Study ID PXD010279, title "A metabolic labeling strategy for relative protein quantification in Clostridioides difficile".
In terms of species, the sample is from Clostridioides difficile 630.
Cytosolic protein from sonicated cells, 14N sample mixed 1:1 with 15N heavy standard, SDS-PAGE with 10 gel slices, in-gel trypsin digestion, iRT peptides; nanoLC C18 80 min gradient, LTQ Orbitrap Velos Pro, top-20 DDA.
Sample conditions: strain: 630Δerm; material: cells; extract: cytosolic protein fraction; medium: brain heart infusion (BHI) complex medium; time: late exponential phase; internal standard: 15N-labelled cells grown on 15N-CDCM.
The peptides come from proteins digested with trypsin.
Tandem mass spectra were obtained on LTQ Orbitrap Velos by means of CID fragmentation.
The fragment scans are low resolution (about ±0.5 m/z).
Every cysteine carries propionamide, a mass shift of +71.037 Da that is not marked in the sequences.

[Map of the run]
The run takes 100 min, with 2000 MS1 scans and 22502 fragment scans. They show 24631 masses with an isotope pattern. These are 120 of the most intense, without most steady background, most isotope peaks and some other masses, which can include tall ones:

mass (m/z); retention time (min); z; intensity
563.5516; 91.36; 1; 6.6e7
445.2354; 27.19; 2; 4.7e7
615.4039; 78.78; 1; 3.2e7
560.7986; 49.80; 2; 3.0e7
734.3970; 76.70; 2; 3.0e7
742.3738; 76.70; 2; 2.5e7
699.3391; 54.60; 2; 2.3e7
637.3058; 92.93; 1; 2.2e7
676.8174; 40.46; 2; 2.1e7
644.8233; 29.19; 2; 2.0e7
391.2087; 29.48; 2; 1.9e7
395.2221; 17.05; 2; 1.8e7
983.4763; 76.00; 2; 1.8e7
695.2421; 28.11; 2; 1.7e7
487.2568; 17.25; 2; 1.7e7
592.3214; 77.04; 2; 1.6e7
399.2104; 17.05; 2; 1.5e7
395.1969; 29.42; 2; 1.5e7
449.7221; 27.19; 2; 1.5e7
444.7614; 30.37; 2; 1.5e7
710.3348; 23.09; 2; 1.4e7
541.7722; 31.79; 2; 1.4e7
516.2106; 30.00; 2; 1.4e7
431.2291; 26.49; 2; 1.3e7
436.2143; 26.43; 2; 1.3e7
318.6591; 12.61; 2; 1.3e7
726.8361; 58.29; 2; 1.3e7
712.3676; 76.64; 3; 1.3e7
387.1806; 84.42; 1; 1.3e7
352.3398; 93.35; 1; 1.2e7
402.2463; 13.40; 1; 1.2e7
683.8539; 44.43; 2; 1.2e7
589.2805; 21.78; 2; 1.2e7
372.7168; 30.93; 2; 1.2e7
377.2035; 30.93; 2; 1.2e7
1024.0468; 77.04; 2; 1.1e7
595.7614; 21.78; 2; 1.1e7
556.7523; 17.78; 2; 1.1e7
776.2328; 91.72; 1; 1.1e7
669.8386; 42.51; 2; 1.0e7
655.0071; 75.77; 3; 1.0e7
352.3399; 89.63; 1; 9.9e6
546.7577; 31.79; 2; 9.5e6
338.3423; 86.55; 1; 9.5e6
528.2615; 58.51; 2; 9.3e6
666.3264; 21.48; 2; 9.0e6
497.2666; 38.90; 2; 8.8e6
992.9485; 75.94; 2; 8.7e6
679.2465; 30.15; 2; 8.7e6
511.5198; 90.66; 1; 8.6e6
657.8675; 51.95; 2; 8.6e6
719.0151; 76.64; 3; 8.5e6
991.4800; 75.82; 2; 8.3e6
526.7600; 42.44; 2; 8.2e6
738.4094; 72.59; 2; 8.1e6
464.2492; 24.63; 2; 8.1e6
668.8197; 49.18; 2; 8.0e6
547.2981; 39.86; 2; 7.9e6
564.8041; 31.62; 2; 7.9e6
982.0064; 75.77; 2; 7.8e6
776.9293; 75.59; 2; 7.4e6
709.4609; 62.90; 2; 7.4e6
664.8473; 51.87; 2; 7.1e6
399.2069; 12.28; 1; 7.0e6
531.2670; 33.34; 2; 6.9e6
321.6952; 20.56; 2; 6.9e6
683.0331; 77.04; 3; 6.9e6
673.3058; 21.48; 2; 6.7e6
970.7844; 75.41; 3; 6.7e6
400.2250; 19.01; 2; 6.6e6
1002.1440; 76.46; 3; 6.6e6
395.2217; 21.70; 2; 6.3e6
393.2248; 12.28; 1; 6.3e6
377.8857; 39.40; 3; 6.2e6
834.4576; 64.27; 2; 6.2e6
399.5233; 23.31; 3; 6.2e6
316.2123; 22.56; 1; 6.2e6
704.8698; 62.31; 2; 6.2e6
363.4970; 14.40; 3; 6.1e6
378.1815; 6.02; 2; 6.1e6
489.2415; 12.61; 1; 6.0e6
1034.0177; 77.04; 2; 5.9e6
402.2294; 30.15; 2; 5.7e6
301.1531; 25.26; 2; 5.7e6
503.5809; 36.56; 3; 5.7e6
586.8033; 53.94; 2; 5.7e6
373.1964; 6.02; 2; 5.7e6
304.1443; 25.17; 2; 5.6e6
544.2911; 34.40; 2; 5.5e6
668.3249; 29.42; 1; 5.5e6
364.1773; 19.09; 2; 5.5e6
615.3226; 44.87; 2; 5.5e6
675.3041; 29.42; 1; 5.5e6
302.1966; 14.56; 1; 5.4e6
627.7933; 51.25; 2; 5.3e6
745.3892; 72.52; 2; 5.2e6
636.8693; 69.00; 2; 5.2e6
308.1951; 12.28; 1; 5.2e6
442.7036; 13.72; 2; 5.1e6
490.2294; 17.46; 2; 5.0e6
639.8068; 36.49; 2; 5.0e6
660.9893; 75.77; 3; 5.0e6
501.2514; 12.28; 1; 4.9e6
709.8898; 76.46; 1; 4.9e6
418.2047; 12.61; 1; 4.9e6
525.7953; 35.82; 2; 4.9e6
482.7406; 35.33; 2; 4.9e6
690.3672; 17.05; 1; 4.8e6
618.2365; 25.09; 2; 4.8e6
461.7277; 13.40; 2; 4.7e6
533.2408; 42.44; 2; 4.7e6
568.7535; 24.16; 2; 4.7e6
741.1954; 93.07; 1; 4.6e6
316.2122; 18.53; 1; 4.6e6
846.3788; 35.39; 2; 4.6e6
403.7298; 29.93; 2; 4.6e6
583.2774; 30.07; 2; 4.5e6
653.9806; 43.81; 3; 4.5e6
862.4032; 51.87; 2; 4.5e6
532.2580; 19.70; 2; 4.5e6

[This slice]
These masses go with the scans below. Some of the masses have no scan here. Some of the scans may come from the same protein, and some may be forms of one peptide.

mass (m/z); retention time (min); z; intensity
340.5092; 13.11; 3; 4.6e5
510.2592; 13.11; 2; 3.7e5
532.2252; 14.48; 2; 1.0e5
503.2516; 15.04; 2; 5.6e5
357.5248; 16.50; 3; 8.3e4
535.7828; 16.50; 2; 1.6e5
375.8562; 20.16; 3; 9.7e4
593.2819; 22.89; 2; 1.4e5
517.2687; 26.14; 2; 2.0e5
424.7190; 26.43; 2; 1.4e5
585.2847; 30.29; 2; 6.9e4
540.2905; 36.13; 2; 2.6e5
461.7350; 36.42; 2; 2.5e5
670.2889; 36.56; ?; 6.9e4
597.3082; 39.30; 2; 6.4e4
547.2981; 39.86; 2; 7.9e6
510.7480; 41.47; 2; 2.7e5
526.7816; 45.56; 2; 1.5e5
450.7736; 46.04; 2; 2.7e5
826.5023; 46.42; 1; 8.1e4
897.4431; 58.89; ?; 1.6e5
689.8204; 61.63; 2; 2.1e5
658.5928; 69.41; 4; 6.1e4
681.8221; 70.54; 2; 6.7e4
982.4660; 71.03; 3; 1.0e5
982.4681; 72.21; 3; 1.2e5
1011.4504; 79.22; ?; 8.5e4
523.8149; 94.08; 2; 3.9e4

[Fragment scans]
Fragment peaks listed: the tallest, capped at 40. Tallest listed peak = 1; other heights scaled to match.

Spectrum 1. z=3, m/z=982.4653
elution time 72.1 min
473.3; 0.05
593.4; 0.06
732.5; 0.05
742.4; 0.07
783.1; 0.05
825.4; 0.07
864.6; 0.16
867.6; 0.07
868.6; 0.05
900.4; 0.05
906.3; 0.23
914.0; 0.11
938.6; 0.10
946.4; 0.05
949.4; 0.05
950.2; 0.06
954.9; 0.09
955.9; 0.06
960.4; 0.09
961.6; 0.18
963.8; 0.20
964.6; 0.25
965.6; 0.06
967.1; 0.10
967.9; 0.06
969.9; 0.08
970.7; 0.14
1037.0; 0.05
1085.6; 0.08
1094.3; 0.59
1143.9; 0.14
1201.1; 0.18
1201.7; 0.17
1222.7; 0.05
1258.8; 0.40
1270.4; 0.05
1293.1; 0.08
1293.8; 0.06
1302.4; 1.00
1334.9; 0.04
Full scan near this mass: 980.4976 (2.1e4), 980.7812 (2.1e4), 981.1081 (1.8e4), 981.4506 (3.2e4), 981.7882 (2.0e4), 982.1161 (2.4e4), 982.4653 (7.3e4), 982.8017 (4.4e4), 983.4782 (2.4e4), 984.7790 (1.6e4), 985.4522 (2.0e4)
Interpreted peaks: 1085.6 y10, 1222.7 y11 +H, 732.5 y14^2+ +AAV, 783.1 y15^2+ +T, 864.6 y16^2+ +Y, 914.0 y17^2+ +V, 963.8 y18^2+ +V, 1143.9 y21^2+ +VNM(ox), 1201.1 y22^2+ +D, 1258.8 y23^2+ +D, 1302.4 y24^2+ +S, 906.3 y25^3+ +I, 1293.1 y24-H2O^2+, 954.9 y18-H2O^2+ or y18-NH3^2+, 1094.3 y20^2+ or b20^2+
Suggested sequence: DNISDDVNM(ox)VVYTAAVHPDNEELVAAK [99%]
Source protein: UDP-N-acetylmuramate--L-alanine ligase (murC, Q181B7)

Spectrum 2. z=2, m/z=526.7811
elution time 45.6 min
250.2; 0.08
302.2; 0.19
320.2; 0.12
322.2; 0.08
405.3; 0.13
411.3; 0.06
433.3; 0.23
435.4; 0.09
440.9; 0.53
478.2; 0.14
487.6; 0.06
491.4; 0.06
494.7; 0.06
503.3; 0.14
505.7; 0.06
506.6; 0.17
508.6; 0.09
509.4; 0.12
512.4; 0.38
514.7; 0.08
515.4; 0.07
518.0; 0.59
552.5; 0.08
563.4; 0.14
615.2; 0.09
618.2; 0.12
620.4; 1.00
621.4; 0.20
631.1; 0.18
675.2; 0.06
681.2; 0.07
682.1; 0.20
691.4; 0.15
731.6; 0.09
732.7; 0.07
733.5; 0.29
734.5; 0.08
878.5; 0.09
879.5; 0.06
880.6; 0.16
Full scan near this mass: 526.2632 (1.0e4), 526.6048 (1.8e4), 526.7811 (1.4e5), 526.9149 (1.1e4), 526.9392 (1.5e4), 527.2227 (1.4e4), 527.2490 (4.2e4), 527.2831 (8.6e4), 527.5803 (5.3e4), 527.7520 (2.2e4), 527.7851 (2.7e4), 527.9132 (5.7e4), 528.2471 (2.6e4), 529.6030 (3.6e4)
Interpreted peaks: 322.2 y2 +M(ox)R, 435.4 y3 +I, 563.4 y4 +Q, 620.4 y5 +G, 733.5 y6 +L, 880.6 y7 +F, 440.9 y7^2+, 491.4 y8^2+ +T, 320.2 b3 +ATF, 433.3 b4 +L, 731.6 b7 +GQI, 878.5 b8 +M(ox), 302.2 b3-H2O, 518.0 prec-H2O^2+, 621.4 y5 13C, 734.5 y6 13C, 879.5 b8 13C
Suggested sequence: ATFLGQIM(ox)R [99%]
Source protein: UDP-N-acetylmuramate--L-alanine ligase (murC, Q181B7)

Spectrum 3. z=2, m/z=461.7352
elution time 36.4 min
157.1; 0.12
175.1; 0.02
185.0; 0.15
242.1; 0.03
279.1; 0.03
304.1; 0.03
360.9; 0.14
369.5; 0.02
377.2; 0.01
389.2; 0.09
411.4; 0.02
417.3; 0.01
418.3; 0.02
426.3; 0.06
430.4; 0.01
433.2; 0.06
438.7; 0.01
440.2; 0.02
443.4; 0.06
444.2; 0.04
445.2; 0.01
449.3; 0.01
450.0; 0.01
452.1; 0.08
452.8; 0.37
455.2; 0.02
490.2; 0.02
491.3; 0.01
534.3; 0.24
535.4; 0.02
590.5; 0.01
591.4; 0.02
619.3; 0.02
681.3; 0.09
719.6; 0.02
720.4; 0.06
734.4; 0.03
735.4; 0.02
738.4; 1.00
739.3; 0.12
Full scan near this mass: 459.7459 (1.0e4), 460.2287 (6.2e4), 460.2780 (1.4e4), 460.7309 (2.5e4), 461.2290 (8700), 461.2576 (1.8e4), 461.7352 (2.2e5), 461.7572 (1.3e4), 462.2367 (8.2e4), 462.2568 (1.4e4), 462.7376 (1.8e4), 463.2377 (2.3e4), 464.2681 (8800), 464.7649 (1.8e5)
Interpreted peaks: 175.1 y1 +R, 304.1 y2 +E, 433.2 y3 +E, 534.3 y4 +T, 681.3 y5 +F, 738.4 y6 +G, 426.3 y7^2+ +L, 185.0 b2 +AL, 242.1 b3 +G, 389.2 b4 +F, 490.2 b5 +T, 619.3 b6 +E, 360.9 y6-H2O^2+, 157.1 y1-H2O or a2, 452.8 prec-H2O^2+, 535.4 y4 13C, 739.3 y6 13C
Suggested sequence: ALGFTEER [99%]
Source protein: Aspartate--tRNA ligase (aspS, Q183H4)

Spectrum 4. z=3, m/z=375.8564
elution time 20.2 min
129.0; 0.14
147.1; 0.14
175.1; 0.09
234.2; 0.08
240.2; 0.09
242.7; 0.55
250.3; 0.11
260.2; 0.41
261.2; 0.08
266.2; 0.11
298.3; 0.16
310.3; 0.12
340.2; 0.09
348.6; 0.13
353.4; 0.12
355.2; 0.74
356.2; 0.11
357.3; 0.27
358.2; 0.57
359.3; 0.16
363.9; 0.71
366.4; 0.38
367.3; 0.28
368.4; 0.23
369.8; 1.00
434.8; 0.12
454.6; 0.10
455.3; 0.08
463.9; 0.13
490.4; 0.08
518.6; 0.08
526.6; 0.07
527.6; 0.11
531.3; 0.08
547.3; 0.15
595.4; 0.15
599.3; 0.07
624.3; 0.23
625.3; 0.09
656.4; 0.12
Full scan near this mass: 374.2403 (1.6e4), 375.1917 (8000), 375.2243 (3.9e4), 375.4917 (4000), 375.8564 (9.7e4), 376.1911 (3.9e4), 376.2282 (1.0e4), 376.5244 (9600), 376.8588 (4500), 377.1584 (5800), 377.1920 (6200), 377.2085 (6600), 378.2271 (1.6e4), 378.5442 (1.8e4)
Interpreted peaks: 147.1 y1 +K, 234.2 y2 +S, 242.7 y4^2+ +IH, 599.3 y5 +D, 656.4 y6 +G, 434.8 y8^2+ +DP, 240.2 b2-H2O, 355.2 b3-H2O, 356.2 b3-H2O 13C
Suggested sequence: EKDPGDIHSK [80%]
Source protein: UDP-N-acetylmuramate--L-alanine ligase (murC, Q181B7), if the peptide is right

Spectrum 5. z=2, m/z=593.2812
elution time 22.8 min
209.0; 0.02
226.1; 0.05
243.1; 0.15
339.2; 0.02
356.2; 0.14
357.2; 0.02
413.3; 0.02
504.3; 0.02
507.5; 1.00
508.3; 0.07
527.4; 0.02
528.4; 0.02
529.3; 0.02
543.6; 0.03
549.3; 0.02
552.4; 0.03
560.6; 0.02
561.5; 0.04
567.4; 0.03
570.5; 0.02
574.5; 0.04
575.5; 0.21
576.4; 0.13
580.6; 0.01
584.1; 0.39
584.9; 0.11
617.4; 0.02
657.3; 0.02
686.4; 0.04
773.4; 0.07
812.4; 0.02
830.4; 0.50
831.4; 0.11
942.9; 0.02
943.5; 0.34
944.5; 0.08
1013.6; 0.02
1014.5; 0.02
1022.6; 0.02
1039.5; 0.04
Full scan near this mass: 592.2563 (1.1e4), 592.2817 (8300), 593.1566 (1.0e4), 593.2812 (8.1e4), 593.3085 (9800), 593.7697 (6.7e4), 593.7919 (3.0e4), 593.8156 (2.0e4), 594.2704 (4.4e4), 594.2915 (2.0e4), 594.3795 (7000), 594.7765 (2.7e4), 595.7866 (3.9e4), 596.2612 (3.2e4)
Interpreted peaks: 528.4 y4, 686.4 y6 +SA, 773.4 y7 +S, 830.4 y8 +G, 943.5 y9 +I, 243.1 b2 +NQ, 356.2 b3 +I, 413.3 b4 +G, 1039.5 b10, 812.4 y8-H2O, 527.4 y10-H2O^2+, 226.1 b2-NH3, 339.2 b3-NH3, 1022.6 b10-NH3, 584.1 prec-H2O^2+, 357.2 b3 13C, 831.4 y8 13C, 944.5 y9 13C
Suggested sequence: NQIGSSAM(ox)AYK [99%]
Source protein: Adenylosuccinate lyase (purB, Q18BJ9)

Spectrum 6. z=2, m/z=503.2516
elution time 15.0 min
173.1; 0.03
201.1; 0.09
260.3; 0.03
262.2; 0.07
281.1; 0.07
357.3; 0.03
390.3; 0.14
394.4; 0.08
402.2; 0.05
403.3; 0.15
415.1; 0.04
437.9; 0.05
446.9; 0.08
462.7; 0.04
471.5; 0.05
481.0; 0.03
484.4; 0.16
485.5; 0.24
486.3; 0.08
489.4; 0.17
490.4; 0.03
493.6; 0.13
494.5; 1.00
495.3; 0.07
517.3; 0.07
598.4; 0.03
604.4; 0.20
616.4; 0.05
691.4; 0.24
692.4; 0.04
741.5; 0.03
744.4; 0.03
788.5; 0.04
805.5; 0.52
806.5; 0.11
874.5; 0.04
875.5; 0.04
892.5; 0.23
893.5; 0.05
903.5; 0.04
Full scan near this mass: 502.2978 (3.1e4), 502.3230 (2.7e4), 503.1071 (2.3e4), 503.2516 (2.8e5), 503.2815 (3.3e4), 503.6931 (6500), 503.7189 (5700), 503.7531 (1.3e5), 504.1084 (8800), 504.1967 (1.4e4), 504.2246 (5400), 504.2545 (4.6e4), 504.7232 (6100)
Interpreted peaks: 262.2 y2 +SR, 390.3 y3 +Q, 489.4 y4 +V, 604.4 y5 +D, 691.4 y6 +S, 805.5 y7 +N, 403.3 y7^2+, 892.5 y8 +S, 446.9 y8^2+, 201.1 b2 +IS, 402.2 b4 +NS, 517.3 b5 +D, 616.4 b6 +V, 744.4 b7 +Q, 788.5 y7-NH3, 394.4 y7-H2O^2+, 874.5 y8-H2O, 598.4 b6-H2O, 173.1 a2, 494.5 prec-H2O^2+, 490.4 y4 13C, 692.4 y6 13C, 806.5 y7 13C, 893.5 y8 13C
Suggested sequence: ISNSDVQSR [99%]
Source protein: Aspartate--tRNA ligase (aspS, Q183H4)

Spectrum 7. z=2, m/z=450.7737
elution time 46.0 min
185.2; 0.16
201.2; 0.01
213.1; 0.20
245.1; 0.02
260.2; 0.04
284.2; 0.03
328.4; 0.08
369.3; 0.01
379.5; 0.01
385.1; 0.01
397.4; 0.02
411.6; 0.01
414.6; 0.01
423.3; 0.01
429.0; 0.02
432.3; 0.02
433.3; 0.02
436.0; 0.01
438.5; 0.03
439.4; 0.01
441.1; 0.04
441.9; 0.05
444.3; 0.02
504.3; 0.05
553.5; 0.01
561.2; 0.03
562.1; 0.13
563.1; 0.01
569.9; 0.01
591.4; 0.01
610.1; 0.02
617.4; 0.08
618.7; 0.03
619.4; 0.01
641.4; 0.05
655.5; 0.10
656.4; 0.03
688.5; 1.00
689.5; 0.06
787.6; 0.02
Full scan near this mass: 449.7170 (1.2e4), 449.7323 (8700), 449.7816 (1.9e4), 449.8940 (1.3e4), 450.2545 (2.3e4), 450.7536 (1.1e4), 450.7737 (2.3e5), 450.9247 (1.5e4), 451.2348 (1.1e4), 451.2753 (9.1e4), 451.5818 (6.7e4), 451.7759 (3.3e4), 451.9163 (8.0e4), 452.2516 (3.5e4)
Interpreted peaks: 504.3 y4, 617.4 y5 +L, 688.5 y6 +A, 787.6 y7 +V, 213.1 b2 +LV, 284.2 b3 +A, 397.4 b4 +L, 185.2 a2, 441.9 prec-H2O^2+, 689.5 y6 13C
Suggested sequence: LVALELDK [98%]
Source protein: DUF927 domain-containing protein (SAMEA1402399_03540, A0AB74QFJ8)

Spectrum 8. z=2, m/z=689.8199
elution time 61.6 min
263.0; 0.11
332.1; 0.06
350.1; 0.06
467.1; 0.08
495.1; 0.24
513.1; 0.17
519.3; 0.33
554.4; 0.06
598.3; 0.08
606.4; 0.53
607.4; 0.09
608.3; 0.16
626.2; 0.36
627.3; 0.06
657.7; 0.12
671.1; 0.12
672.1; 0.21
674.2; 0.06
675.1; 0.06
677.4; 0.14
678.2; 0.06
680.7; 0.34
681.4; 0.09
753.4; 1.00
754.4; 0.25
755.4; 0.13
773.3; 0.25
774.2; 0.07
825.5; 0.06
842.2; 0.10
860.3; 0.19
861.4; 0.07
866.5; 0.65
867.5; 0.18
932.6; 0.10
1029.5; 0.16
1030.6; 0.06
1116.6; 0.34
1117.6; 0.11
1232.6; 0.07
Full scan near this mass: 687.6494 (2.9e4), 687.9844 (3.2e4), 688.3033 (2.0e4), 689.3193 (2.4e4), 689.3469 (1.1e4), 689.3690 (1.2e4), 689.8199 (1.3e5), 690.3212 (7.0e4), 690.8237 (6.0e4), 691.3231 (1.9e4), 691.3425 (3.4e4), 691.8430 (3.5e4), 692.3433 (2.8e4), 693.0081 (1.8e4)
Interpreted peaks: 519.3 y4, 606.4 y5 +S, 753.4 y6 +F, 866.5 y7 +I, 1029.5 y8 +Y, 1116.6 y9 +S, 263.0 b2 +DM(ox), 350.1 b3 +S, 513.1 b4 +Y, 626.2 b5 +I, 773.3 b6 +F, 860.3 b7 +S, 1232.6 b10 +PQF, 332.1 b3-H2O, 495.1 b4-H2O, 608.3 b5-H2O, 842.2 b7-H2O, 598.3 a5, 680.7 prec-H2O^2+, 607.4 y5 13C, 627.3 b5 13C, 754.4 y6 13C, 774.2 b6 13C, 861.4 b7 13C, 867.5 y7 13C, 1030.6 y8 13C, 1117.6 y9 13C
Suggested sequence: DM(ox)SYIFSPQFK [99%]
Source protein: Adenylosuccinate lyase (purB, Q18BJ9)

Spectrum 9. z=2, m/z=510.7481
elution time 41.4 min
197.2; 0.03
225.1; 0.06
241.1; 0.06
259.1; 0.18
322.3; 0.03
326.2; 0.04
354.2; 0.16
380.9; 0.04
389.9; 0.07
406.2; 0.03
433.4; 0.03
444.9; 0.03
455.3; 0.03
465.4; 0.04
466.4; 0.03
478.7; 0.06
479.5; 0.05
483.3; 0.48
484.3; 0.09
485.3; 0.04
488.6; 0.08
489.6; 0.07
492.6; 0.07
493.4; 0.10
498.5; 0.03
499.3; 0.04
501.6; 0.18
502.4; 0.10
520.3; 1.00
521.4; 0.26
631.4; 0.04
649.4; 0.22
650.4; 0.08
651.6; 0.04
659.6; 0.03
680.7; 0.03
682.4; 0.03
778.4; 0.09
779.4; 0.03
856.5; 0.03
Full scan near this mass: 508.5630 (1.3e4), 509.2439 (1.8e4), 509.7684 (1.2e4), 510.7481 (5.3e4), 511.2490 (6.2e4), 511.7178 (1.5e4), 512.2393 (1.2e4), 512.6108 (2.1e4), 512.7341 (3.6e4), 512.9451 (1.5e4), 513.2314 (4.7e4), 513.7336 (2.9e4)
Interpreted peaks: 520.3 y4, 649.4 y5 +E, 778.4 y6 +E, 389.9 y6^2+, 259.1 y2-NH3, 406.2 y3-NH3, 631.4 y5-H2O, 225.1 b2-H2O, 354.2 b3-H2O, 483.3 b4-H2O, 856.5 b7-H2O, 484.3 b4-H2O 13C, 521.4 y4 13C, 650.4 y5 13C, 779.4 y6 13C
Suggested sequence: ELEEPFEK [90%]
Source protein: Adenylosuccinate lyase (purB, Q18BJ9)

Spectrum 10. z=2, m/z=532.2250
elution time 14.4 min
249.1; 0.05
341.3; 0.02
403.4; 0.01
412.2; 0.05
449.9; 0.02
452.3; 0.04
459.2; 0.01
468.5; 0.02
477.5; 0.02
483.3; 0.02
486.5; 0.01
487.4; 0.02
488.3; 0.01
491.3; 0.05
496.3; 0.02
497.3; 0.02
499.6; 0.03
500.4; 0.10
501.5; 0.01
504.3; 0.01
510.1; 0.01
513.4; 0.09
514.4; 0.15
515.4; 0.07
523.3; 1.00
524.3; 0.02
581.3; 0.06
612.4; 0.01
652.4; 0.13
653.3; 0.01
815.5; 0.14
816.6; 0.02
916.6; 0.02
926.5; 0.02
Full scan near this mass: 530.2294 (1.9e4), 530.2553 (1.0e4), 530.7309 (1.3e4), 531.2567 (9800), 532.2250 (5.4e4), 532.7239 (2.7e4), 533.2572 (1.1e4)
Interpreted peaks: 452.3 y4, 581.3 y5 +E, 652.4 y6 +A, 815.5 y7 +Y, 249.1 b2 +M(ox)T, 412.2 b3 +Y, 483.3 b4 +A, 523.3 prec-H2O^2+, 653.3 y6 13C, 816.6 y7 13C
Suggested sequence: M(ox)TYAEAM(ox)SK [99%]
Source protein: Aspartate--tRNA ligase (aspS, Q183H4)

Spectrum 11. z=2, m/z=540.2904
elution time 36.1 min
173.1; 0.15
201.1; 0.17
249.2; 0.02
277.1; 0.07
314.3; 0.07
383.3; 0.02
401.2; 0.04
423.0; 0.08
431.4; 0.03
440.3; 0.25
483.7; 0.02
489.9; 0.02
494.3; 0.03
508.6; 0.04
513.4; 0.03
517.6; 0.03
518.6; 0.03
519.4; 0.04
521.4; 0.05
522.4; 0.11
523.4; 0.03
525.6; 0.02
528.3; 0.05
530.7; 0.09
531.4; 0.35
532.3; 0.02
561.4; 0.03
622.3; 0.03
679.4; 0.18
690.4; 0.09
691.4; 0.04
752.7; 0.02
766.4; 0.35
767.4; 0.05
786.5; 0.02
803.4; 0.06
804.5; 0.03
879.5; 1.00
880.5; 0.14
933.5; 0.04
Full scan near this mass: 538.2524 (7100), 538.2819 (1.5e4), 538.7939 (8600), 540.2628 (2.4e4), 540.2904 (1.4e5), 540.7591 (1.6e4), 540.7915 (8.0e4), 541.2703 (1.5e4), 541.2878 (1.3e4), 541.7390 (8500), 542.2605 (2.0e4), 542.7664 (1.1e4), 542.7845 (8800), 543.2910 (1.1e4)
Interpreted peaks: 494.3 y4, 622.3 y5 +Q, 679.4 y6 +G, 766.4 y7 +S, 879.5 y8 +L, 489.9 y9^2+ +V, 201.1 b2 +TV, 314.3 b3 +L, 401.2 b4 +S, 786.5 b8, 933.5 b9 +F, 277.1 y2-NH3, 383.3 b4-H2O, 173.1 a2, 440.3 b5-H2O or y8^2+, 531.4 prec-H2O^2+, 767.4 y7 13C, 880.5 y8 13C
Suggested sequence: TVLSGQEAFK [99%]
Source protein: Alanine--tRNA ligase (alaS, Q18BE7)

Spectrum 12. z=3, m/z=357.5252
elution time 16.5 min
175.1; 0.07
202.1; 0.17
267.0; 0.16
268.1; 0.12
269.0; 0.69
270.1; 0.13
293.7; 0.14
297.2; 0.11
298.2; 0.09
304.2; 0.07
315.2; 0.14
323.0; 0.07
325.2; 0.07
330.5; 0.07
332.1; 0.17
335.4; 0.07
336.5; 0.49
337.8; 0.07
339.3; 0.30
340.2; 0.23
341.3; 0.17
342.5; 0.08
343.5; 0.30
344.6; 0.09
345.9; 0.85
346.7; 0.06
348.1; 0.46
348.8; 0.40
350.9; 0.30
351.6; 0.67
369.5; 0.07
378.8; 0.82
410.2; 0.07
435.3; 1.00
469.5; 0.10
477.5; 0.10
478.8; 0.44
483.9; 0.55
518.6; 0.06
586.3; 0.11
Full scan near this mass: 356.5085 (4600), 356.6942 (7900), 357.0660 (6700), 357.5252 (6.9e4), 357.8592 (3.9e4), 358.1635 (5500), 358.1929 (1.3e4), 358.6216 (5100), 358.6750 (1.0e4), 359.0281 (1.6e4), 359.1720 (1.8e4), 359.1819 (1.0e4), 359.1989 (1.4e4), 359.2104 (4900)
Interpreted peaks: 586.3 y6, 293.7 y6^2+, 343.5 y7^2+ +V, 378.8 y8^2+ +A, 435.3 y9^2+ +I, 478.8 y10^2+ +S, 202.1 b2 +NS, 297.2 b3-H2O, 315.2 b3 or b7^2+, 351.6 prec-H2O^3+
Suggested sequence: NSIAVSGTHGK [99%]
Source protein: UDP-N-acetylmuramate--L-alanine ligase (murC, Q181B7)

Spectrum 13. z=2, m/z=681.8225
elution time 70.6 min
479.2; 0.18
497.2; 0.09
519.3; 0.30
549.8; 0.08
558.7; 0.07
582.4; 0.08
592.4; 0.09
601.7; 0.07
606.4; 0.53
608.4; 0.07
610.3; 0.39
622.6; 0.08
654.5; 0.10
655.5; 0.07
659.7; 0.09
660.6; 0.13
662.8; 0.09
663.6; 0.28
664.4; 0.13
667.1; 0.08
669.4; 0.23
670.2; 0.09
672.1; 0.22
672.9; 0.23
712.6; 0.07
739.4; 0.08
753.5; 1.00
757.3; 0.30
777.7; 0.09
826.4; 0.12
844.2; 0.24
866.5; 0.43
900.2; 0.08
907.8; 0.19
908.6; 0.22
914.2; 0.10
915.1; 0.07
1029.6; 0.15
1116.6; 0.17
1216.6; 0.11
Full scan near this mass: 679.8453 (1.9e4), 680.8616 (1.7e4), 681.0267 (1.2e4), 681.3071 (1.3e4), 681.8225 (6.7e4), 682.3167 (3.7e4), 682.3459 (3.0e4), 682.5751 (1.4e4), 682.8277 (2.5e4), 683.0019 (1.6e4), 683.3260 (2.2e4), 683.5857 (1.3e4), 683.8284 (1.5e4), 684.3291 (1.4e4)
Against scan 8, the neutral mass is about 15.99 Da lighter. Recurring here: scan 8's y4, y5, y6, y7, y8 and y9. Shifted by that mass: scan 8's b4 to 497.2, b5 to 610.3, b6 to 757.3, b10 to 1216.6.
Interpreted peaks: 519.3 y4, 606.4 y5 +S, 753.5 y6 +F, 866.5 y7 +I, 1029.6 y8 +Y, 1116.6 y9 +S, 497.2 b4, 610.3 b5 +I, 757.3 b6 +F, 1216.6 b10, 479.2 b4-H2O, 739.4 b6-H2O, 826.4 b7-H2O, 672.9 prec-H2O^2+
Suggested sequence: DMSYIFSPQFK [99%]
Source protein: Adenylosuccinate lyase (purB, Q18BJ9)

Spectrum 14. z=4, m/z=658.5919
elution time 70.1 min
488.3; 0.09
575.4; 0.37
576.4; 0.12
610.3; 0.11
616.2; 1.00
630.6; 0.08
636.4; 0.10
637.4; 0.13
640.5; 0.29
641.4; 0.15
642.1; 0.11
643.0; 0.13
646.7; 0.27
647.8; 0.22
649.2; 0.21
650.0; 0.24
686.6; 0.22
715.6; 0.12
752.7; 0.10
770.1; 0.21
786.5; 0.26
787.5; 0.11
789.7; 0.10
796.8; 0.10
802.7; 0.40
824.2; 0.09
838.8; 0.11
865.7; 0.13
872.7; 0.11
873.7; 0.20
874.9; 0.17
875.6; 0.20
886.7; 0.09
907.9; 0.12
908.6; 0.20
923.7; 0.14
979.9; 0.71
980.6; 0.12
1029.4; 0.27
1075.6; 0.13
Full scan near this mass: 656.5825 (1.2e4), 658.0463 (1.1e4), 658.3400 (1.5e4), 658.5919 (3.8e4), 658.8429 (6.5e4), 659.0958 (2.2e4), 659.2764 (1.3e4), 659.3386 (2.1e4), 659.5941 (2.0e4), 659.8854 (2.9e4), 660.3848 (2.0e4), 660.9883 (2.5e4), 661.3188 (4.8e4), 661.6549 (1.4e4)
Interpreted peaks: 488.3 y4, 575.4 y5 +S, 770.1 y13^2+, 923.7 y16^2+ +PPI, 616.2 y16^3+, 650.0 y17^3+ +T, 802.7 y21^3+, 786.5 b7, 980.6 b9 +PP, 979.9 b17^2+, 1029.4 b18^2+ +V, 1075.6 b10-H2O, 576.4 y5 13C, 787.5 b7 13C
Suggested sequence: LLNKSETPPIYIKDDDDVSEALR [99%]
Source protein: Aspartate--tRNA ligase (aspS, Q183H4)

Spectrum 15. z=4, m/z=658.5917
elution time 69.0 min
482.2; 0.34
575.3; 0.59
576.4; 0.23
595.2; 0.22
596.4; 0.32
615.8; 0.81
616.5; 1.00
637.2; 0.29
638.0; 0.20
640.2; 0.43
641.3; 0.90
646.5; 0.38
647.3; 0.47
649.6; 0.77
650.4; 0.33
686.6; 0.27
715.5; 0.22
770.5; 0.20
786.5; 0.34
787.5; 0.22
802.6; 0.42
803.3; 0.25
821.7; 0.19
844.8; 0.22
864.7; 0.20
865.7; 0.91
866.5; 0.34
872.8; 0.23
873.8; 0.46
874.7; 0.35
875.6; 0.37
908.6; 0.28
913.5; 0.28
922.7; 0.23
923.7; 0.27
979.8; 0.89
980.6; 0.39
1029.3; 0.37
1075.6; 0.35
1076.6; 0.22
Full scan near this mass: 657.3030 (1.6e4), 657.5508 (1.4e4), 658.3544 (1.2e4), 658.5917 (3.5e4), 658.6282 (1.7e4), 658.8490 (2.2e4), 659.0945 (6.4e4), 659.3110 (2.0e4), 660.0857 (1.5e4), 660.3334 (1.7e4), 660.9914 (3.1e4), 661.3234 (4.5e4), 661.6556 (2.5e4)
Same precursor as scan 14. The peaks in common include scan 14's b7, b17^2+, b18^2+, y5, y16^2+ and y21^3+.
Interpreted peaks: 575.3 y5, 923.7 y16^2+, 802.6 y21^3+, 786.5 b7, 864.7 b15^2+, 979.8 b17^2+ +DD, 1029.3 b18^2+ +V, 686.6 b18^3+, 715.5 b19^3+ +S, 576.4 y5 13C, 787.5 b7 13C
Suggested sequence: LLNKSETPPIYIKDDDDVSEALR [90%]
Source protein: Aspartate--tRNA ligase (aspS, Q183H4)

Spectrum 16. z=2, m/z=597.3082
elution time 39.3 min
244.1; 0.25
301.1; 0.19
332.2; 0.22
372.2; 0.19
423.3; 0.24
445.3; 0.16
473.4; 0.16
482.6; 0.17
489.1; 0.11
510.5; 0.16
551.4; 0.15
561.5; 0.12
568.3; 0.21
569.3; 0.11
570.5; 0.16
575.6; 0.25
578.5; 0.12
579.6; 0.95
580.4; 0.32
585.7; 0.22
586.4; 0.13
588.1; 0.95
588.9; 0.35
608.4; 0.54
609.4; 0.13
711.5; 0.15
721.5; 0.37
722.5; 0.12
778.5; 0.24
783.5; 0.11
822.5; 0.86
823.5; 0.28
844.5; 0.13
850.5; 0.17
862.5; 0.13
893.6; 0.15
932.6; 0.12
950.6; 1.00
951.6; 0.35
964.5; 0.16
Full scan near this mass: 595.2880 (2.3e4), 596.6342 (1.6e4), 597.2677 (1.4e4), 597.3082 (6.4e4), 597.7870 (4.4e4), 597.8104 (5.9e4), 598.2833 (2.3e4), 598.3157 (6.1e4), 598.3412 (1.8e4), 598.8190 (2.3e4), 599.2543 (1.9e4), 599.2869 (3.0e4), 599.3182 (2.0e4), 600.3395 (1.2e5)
Interpreted peaks: 332.2 y3 +GQK, 445.3 y4 +I, 608.4 y5 +Y, 721.5 y6 +I, 822.5 y7 +T, 893.6 y8 +A, 950.6 y9 +G, 244.1 b2 +DQ, 301.1 b3 +G, 372.2 b4 +A, 473.4 b5 +T, 586.4 b6 +I, 862.5 b8 +YI, 932.6 y9-H2O, 568.3 b6-H2O, 844.5 b8-H2O, 588.1 prec-H2O^2+, 609.4 y5 13C, 722.5 y6 13C, 823.5 y7 13C, 951.6 y9 13C
Suggested sequence: DQGATIYIGQK [90%]
Source protein: UDP-N-acetylmuramate--L-alanine ligase (murC, Q181B7)

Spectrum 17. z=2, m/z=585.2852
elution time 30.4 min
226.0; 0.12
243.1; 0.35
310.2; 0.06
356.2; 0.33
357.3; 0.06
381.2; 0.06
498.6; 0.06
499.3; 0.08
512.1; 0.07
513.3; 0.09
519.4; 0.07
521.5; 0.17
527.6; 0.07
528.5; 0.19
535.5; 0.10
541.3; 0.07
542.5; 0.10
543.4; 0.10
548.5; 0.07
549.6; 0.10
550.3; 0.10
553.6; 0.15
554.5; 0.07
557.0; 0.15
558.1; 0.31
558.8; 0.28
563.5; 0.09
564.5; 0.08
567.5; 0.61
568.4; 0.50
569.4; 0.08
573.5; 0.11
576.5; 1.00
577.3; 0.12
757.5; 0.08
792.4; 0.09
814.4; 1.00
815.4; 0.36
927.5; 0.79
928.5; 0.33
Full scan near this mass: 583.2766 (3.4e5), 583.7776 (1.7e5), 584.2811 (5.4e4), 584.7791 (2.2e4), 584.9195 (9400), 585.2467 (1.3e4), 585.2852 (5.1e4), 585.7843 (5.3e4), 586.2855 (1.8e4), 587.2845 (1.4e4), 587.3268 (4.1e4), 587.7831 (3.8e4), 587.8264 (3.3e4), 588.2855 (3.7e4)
Relative to scan 5, the neutral mass is about 15.99 Da lighter. Recurring here: scan 5's b2 and b3. Shifted by that mass: that scan's y4 to 512.1, y7 to 757.5, y8 to 814.4, y9 to 927.5.
Interpreted peaks: 310.2 y2 +YK, 381.2 y3 +A, 512.1 y4 +M, 757.5 y7 +SSA, 814.4 y8 +G, 927.5 y9 +I, 528.5 y10^2+ +Q, 243.1 b2 +NQ, 356.2 b3 +I, 519.4 y10-H2O^2+, 226.0 b2-NH3, 576.5 prec-H2O^2+, 357.3 b3 13C, 815.4 y8 13C, 928.5 y9 13C
Suggested sequence: NQIGSSAMAYK [99%]
Source protein: Adenylosuccinate lyase (purB, Q18BJ9)

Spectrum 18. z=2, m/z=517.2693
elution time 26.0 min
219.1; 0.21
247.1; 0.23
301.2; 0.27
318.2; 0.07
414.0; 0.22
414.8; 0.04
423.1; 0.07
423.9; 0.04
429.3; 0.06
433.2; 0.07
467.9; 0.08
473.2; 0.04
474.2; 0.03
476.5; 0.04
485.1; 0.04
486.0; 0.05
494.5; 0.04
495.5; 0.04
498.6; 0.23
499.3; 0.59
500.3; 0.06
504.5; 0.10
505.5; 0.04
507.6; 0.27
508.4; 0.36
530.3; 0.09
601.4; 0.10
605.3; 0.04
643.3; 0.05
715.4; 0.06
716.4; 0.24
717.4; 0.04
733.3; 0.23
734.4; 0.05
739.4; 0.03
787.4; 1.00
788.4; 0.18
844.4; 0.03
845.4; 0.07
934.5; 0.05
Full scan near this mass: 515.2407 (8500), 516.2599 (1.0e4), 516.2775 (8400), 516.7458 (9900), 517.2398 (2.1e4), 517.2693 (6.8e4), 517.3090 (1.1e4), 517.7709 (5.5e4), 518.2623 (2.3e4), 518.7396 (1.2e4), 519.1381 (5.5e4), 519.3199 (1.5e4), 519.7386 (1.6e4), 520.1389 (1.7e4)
Interpreted peaks: 301.2 y3 +PGK, 429.3 y4 +Q, 530.3 y5 +T, 601.4 y6 +A, 716.4 y7 +D, 787.4 y8 +A, 934.5 y9 +F, 467.9 y9^2+, 247.1 b2 +VF, 318.2 b3 +A, 433.2 b4 +D, 504.5 b5 +A, 605.3 b6 +T, 733.3 b7 +Q, 715.4 b7-H2O, 219.1 a2, 508.4 prec-H2O^2+, 505.5 b5 13C, 717.4 y7 13C, 734.4 b7 13C, 788.4 y8 13C
Suggested sequence: VFADATQPGK [99%]
Source protein: Aspartate--tRNA ligase (aspS, Q183H4)

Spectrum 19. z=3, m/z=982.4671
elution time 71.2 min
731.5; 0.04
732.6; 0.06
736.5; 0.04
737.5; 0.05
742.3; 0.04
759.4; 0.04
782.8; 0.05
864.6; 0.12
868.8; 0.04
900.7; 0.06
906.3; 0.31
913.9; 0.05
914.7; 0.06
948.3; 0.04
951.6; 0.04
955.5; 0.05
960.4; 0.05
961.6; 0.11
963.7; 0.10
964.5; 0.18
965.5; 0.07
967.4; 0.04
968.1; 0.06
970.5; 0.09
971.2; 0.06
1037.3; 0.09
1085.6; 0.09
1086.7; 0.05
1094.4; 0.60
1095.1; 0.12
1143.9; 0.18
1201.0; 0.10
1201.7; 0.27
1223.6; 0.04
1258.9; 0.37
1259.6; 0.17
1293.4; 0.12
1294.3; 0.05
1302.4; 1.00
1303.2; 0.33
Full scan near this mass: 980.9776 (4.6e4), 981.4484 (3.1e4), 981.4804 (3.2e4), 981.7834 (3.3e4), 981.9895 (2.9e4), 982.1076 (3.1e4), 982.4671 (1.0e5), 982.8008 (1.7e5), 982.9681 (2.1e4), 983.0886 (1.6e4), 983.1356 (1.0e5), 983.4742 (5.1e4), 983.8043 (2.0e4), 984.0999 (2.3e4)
The same precursor as scan 1. The peaks in common include scan 1's y16^2+, y17^2+, y18^2+, y21^2+, y22^2+, y23^2+, y24^2+ and y25^3+.
Interpreted peaks: 1085.6 y10, 732.6 y14^2+, 782.8 y15^2+ +T, 864.6 y16^2+ +Y, 913.9 y17^2+ +V, 963.7 y18^2+ +V, 1143.9 y21^2+ +VNM(ox), 1201.0 y22^2+ +D, 1258.9 y23^2+ +D, 1302.4 y24^2+ +S, 906.3 y25^3+ +I, 1293.4 y24-H2O^2+, 970.5 y9-H2O or b18-H2O^2+, 1037.3 y19^2+ or b19^2+, 1094.4 y20^2+ or b20^2+, 1086.7 y10 13C
Suggested sequence: DNISDDVNM(ox)VVYTAAVHPDNEELVAAK [99%]
Source protein: UDP-N-acetylmuramate--L-alanine ligase (murC, Q181B7)

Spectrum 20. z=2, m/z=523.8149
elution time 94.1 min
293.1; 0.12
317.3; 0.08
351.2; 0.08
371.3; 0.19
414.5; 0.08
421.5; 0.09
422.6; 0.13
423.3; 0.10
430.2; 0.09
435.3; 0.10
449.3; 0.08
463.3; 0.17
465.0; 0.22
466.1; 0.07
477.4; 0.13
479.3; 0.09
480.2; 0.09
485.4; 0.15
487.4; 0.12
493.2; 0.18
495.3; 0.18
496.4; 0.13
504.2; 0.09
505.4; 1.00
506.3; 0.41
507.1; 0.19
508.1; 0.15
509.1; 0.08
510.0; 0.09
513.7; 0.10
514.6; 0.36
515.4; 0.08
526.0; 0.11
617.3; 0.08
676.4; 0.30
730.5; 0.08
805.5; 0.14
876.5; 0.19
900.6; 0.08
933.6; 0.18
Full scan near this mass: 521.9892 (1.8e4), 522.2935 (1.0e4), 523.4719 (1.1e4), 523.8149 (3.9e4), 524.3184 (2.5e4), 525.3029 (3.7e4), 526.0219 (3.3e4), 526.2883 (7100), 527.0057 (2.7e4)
Interpreted peaks: 317.3 y3 +AVK, 676.4 y6 +FVI, 805.5 y7 +E, 876.5 y8 +A, 933.6 y9 +G, 371.3 b4, 617.3 b6 +FV, 730.5 b7 +I, 900.6 b9 +AV, 514.6 prec-H2O^2+
Suggested sequence: LGAEFVIAVK [99%]
Source protein: Aspartate--tRNA ligase (aspS, Q183H4)

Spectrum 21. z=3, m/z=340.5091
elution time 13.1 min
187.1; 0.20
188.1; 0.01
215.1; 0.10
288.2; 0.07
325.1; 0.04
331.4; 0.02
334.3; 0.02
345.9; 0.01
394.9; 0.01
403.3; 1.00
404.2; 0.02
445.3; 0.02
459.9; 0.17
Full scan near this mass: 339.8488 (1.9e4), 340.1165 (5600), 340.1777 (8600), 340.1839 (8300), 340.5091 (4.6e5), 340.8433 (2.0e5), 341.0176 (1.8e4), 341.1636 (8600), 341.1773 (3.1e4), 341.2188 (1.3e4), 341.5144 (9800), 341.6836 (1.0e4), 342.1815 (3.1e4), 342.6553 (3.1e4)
Interpreted peaks: 288.2 y5^2+, 403.3 y7^2+ +DD, 459.9 y8^2+ +L, 215.1 b2 +TL, 187.1 a2
Suggested sequence: TLDDSANKR [99%]
Source protein: Adenylosuccinate lyase (purB, Q18BJ9)

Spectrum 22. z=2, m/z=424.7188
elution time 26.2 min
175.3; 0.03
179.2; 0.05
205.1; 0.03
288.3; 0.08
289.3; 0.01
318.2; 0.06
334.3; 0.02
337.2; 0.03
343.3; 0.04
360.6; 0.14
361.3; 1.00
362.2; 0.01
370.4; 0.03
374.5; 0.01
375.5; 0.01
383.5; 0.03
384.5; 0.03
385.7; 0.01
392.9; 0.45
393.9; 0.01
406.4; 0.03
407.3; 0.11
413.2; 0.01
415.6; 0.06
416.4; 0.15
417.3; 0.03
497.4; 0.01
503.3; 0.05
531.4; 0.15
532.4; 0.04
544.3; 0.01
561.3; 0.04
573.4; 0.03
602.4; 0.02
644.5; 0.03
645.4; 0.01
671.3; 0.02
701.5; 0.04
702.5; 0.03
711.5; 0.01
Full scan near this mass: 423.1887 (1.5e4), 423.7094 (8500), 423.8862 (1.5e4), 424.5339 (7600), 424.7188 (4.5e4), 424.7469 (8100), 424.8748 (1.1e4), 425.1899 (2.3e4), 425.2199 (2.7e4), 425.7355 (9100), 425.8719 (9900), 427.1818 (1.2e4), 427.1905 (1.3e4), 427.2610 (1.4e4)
Interpreted peaks: 175.3 y1 +R, 288.3 y2 +I, 417.3 y3 +E, 531.4 y4 +N, 644.5 y5 +L, 701.5 y6 +G, 205.1 b2 +M(ox)G, 318.2 b3 +L, 561.3 b5 +NE, 532.4 y4 13C, 645.4 y5 13C
Suggested sequence: M(ox)GLNEIR [99%]
Source protein: Alanine--tRNA ligase (alaS, Q18BE7)

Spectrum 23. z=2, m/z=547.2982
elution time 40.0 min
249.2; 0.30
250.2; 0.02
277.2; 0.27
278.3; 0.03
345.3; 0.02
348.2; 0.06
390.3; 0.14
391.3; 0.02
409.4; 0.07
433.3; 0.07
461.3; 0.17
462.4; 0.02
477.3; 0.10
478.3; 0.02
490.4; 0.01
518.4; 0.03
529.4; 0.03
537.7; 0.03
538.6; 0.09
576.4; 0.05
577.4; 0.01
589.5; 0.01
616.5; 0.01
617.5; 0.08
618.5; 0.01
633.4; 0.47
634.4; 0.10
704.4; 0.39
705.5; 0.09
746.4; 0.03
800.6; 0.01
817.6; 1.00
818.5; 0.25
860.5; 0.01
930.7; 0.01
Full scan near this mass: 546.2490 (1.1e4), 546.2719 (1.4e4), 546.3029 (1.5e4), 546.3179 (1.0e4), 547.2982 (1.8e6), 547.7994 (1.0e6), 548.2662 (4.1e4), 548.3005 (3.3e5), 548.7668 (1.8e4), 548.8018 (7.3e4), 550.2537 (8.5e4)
Interpreted peaks: 461.3 y4, 576.4 y5 +D, 704.4 y6 +K, 817.6 y7 +L, 409.4 y7^2+, 277.2 b2 +EM(ox), 390.3 b3 +L, 518.4 b4 +K, 633.4 b5 +D, 249.2 a2, 538.6 prec-H2O^2+, 391.3 b3 13C, 462.4 y4 13C, 577.4 y5 13C, 634.4 b5 13C, 705.5 y6 13C, 818.5 y7 13C
Suggested sequence: EM(ox)LKDSVKK [55%]
Source protein: Metal-dependent hydrolase (SAMEA1710456_00747, A0AAX3GXT9), if the peptide is right

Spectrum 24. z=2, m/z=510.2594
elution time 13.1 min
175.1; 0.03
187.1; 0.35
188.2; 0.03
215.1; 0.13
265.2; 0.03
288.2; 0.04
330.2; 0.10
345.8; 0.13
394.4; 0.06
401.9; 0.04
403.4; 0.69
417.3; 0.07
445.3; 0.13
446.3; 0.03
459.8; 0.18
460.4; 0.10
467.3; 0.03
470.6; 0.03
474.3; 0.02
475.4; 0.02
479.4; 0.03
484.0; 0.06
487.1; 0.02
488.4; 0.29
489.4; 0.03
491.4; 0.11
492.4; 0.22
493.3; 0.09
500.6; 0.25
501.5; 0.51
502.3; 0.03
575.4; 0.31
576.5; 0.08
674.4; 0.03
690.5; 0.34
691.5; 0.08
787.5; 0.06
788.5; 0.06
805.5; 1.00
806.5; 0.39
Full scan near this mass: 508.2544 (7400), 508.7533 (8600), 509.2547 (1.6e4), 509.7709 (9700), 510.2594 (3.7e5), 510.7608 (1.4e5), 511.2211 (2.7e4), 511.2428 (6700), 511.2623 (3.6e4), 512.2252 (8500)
Same neutral mass as scan 21, in a different charge state and at about the same time. Recurring here: scan 21's b2, y5^2+, y7^2+ and y8^2+.
Interpreted peaks: 175.1 y1 +R, 417.3 y3 +NK, 488.4 y4 +A, 575.4 y5 +S, 288.2 y5^2+, 690.5 y6 +D, 345.8 y6^2+, 805.5 y7 +D, 403.4 y7^2+, 459.8 y8^2+ +L, 215.1 b2 +TL, 330.2 b3 +D, 445.3 b4 +D, 787.5 y7-H2O, 788.5 y7-NH3, 187.1 a2, 501.5 prec-H2O^2+, 446.3 b4 13C, 489.4 y4 13C, 576.5 y5 13C, 691.5 y6 13C, 806.5 y7 13C
Suggested sequence: TLDDSANKR [99%]
Source protein: Adenylosuccinate lyase (purB, Q18BJ9)

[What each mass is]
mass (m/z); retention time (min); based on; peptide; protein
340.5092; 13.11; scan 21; TLDDSANKR; purB
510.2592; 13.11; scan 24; TLDDSANKR; purB
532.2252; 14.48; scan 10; M(ox)TYAEAM(ox)SK; aspS
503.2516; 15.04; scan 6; ISNSDVQSR; aspS
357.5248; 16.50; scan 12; NSIAVSGTHGK; murC
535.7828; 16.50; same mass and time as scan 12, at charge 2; NSIAVSGTHGK; murC
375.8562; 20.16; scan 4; EKDPGDIHSK (uncertain); murC, if the peptide is right
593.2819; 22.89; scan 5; NQIGSSAM(ox)AYK; purB
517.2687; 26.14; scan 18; VFADATQPGK; aspS
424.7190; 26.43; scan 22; M(ox)GLNEIR; alaS
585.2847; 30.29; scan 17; NQIGSSAMAYK; purB
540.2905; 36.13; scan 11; TVLSGQEAFK; alaS
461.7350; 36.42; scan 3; ALGFTEER; aspS
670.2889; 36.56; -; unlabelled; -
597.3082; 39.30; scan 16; DQGATIYIGQK; murC
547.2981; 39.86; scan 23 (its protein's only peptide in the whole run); EM(ox)LKDSVKK (uncertain); Metal-dependent hydrolase (A0AAX3GXT9), if the peptide is right (rests on one peptide)
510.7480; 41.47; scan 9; ELEEPFEK; purB
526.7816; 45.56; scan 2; ATFLGQIM(ox)R; murC
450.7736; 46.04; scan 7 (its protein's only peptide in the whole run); LVALELDK; DUF927 domain-containing protein (A0AB74QFJ8) (rests on one peptide)
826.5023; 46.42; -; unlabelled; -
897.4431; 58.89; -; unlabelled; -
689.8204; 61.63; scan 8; DM(ox)SYIFSPQFK; purB
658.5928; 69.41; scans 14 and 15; LLNKSETPPIYIKDDDDVSEALR; aspS
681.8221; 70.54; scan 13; DMSYIFSPQFK; purB
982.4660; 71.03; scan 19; DNISDDVNM(ox)VVYTAAVHPDNEELVAAK; murC
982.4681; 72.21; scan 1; DNISDDVNM(ox)VVYTAAVHPDNEELVAAK; murC
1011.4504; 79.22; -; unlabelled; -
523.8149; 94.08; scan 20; LGAEFVIAVK; aspS

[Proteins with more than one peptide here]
- Scans 1, 2, 12, 16 and 19: 4 peptides of UDP-N-acetylmuramate--L-alanine ligase (murC, Q181B7). These scans cover residues 43-53, 55-81, 91-99 and 103-113 of its 450 residues. Scan 4 may belong here too.
- Scans 3, 6, 10, 14, 15, 18 and 20: 6 peptides of Aspartate--tRNA ligase (aspS, Q183H4). These scans cover residues 71-80, 107-129, 279-287, 315-324, 496-504 and 508-515 of its 595 residues.
- Scans 5, 8, 9, 13, 17, 21 and 24: 4 peptides of Adenylosuccinate lyase (purB, Q18BJ9). These scans cover residues 21-31, 273-291 and 326-334 of its 481 residues.
- Scans 11 and 22: 2 peptides of Alanine--tRNA ligase (alaS, Q18BE7). These scans cover residues 4-10 and 383-392 of its 879 residues.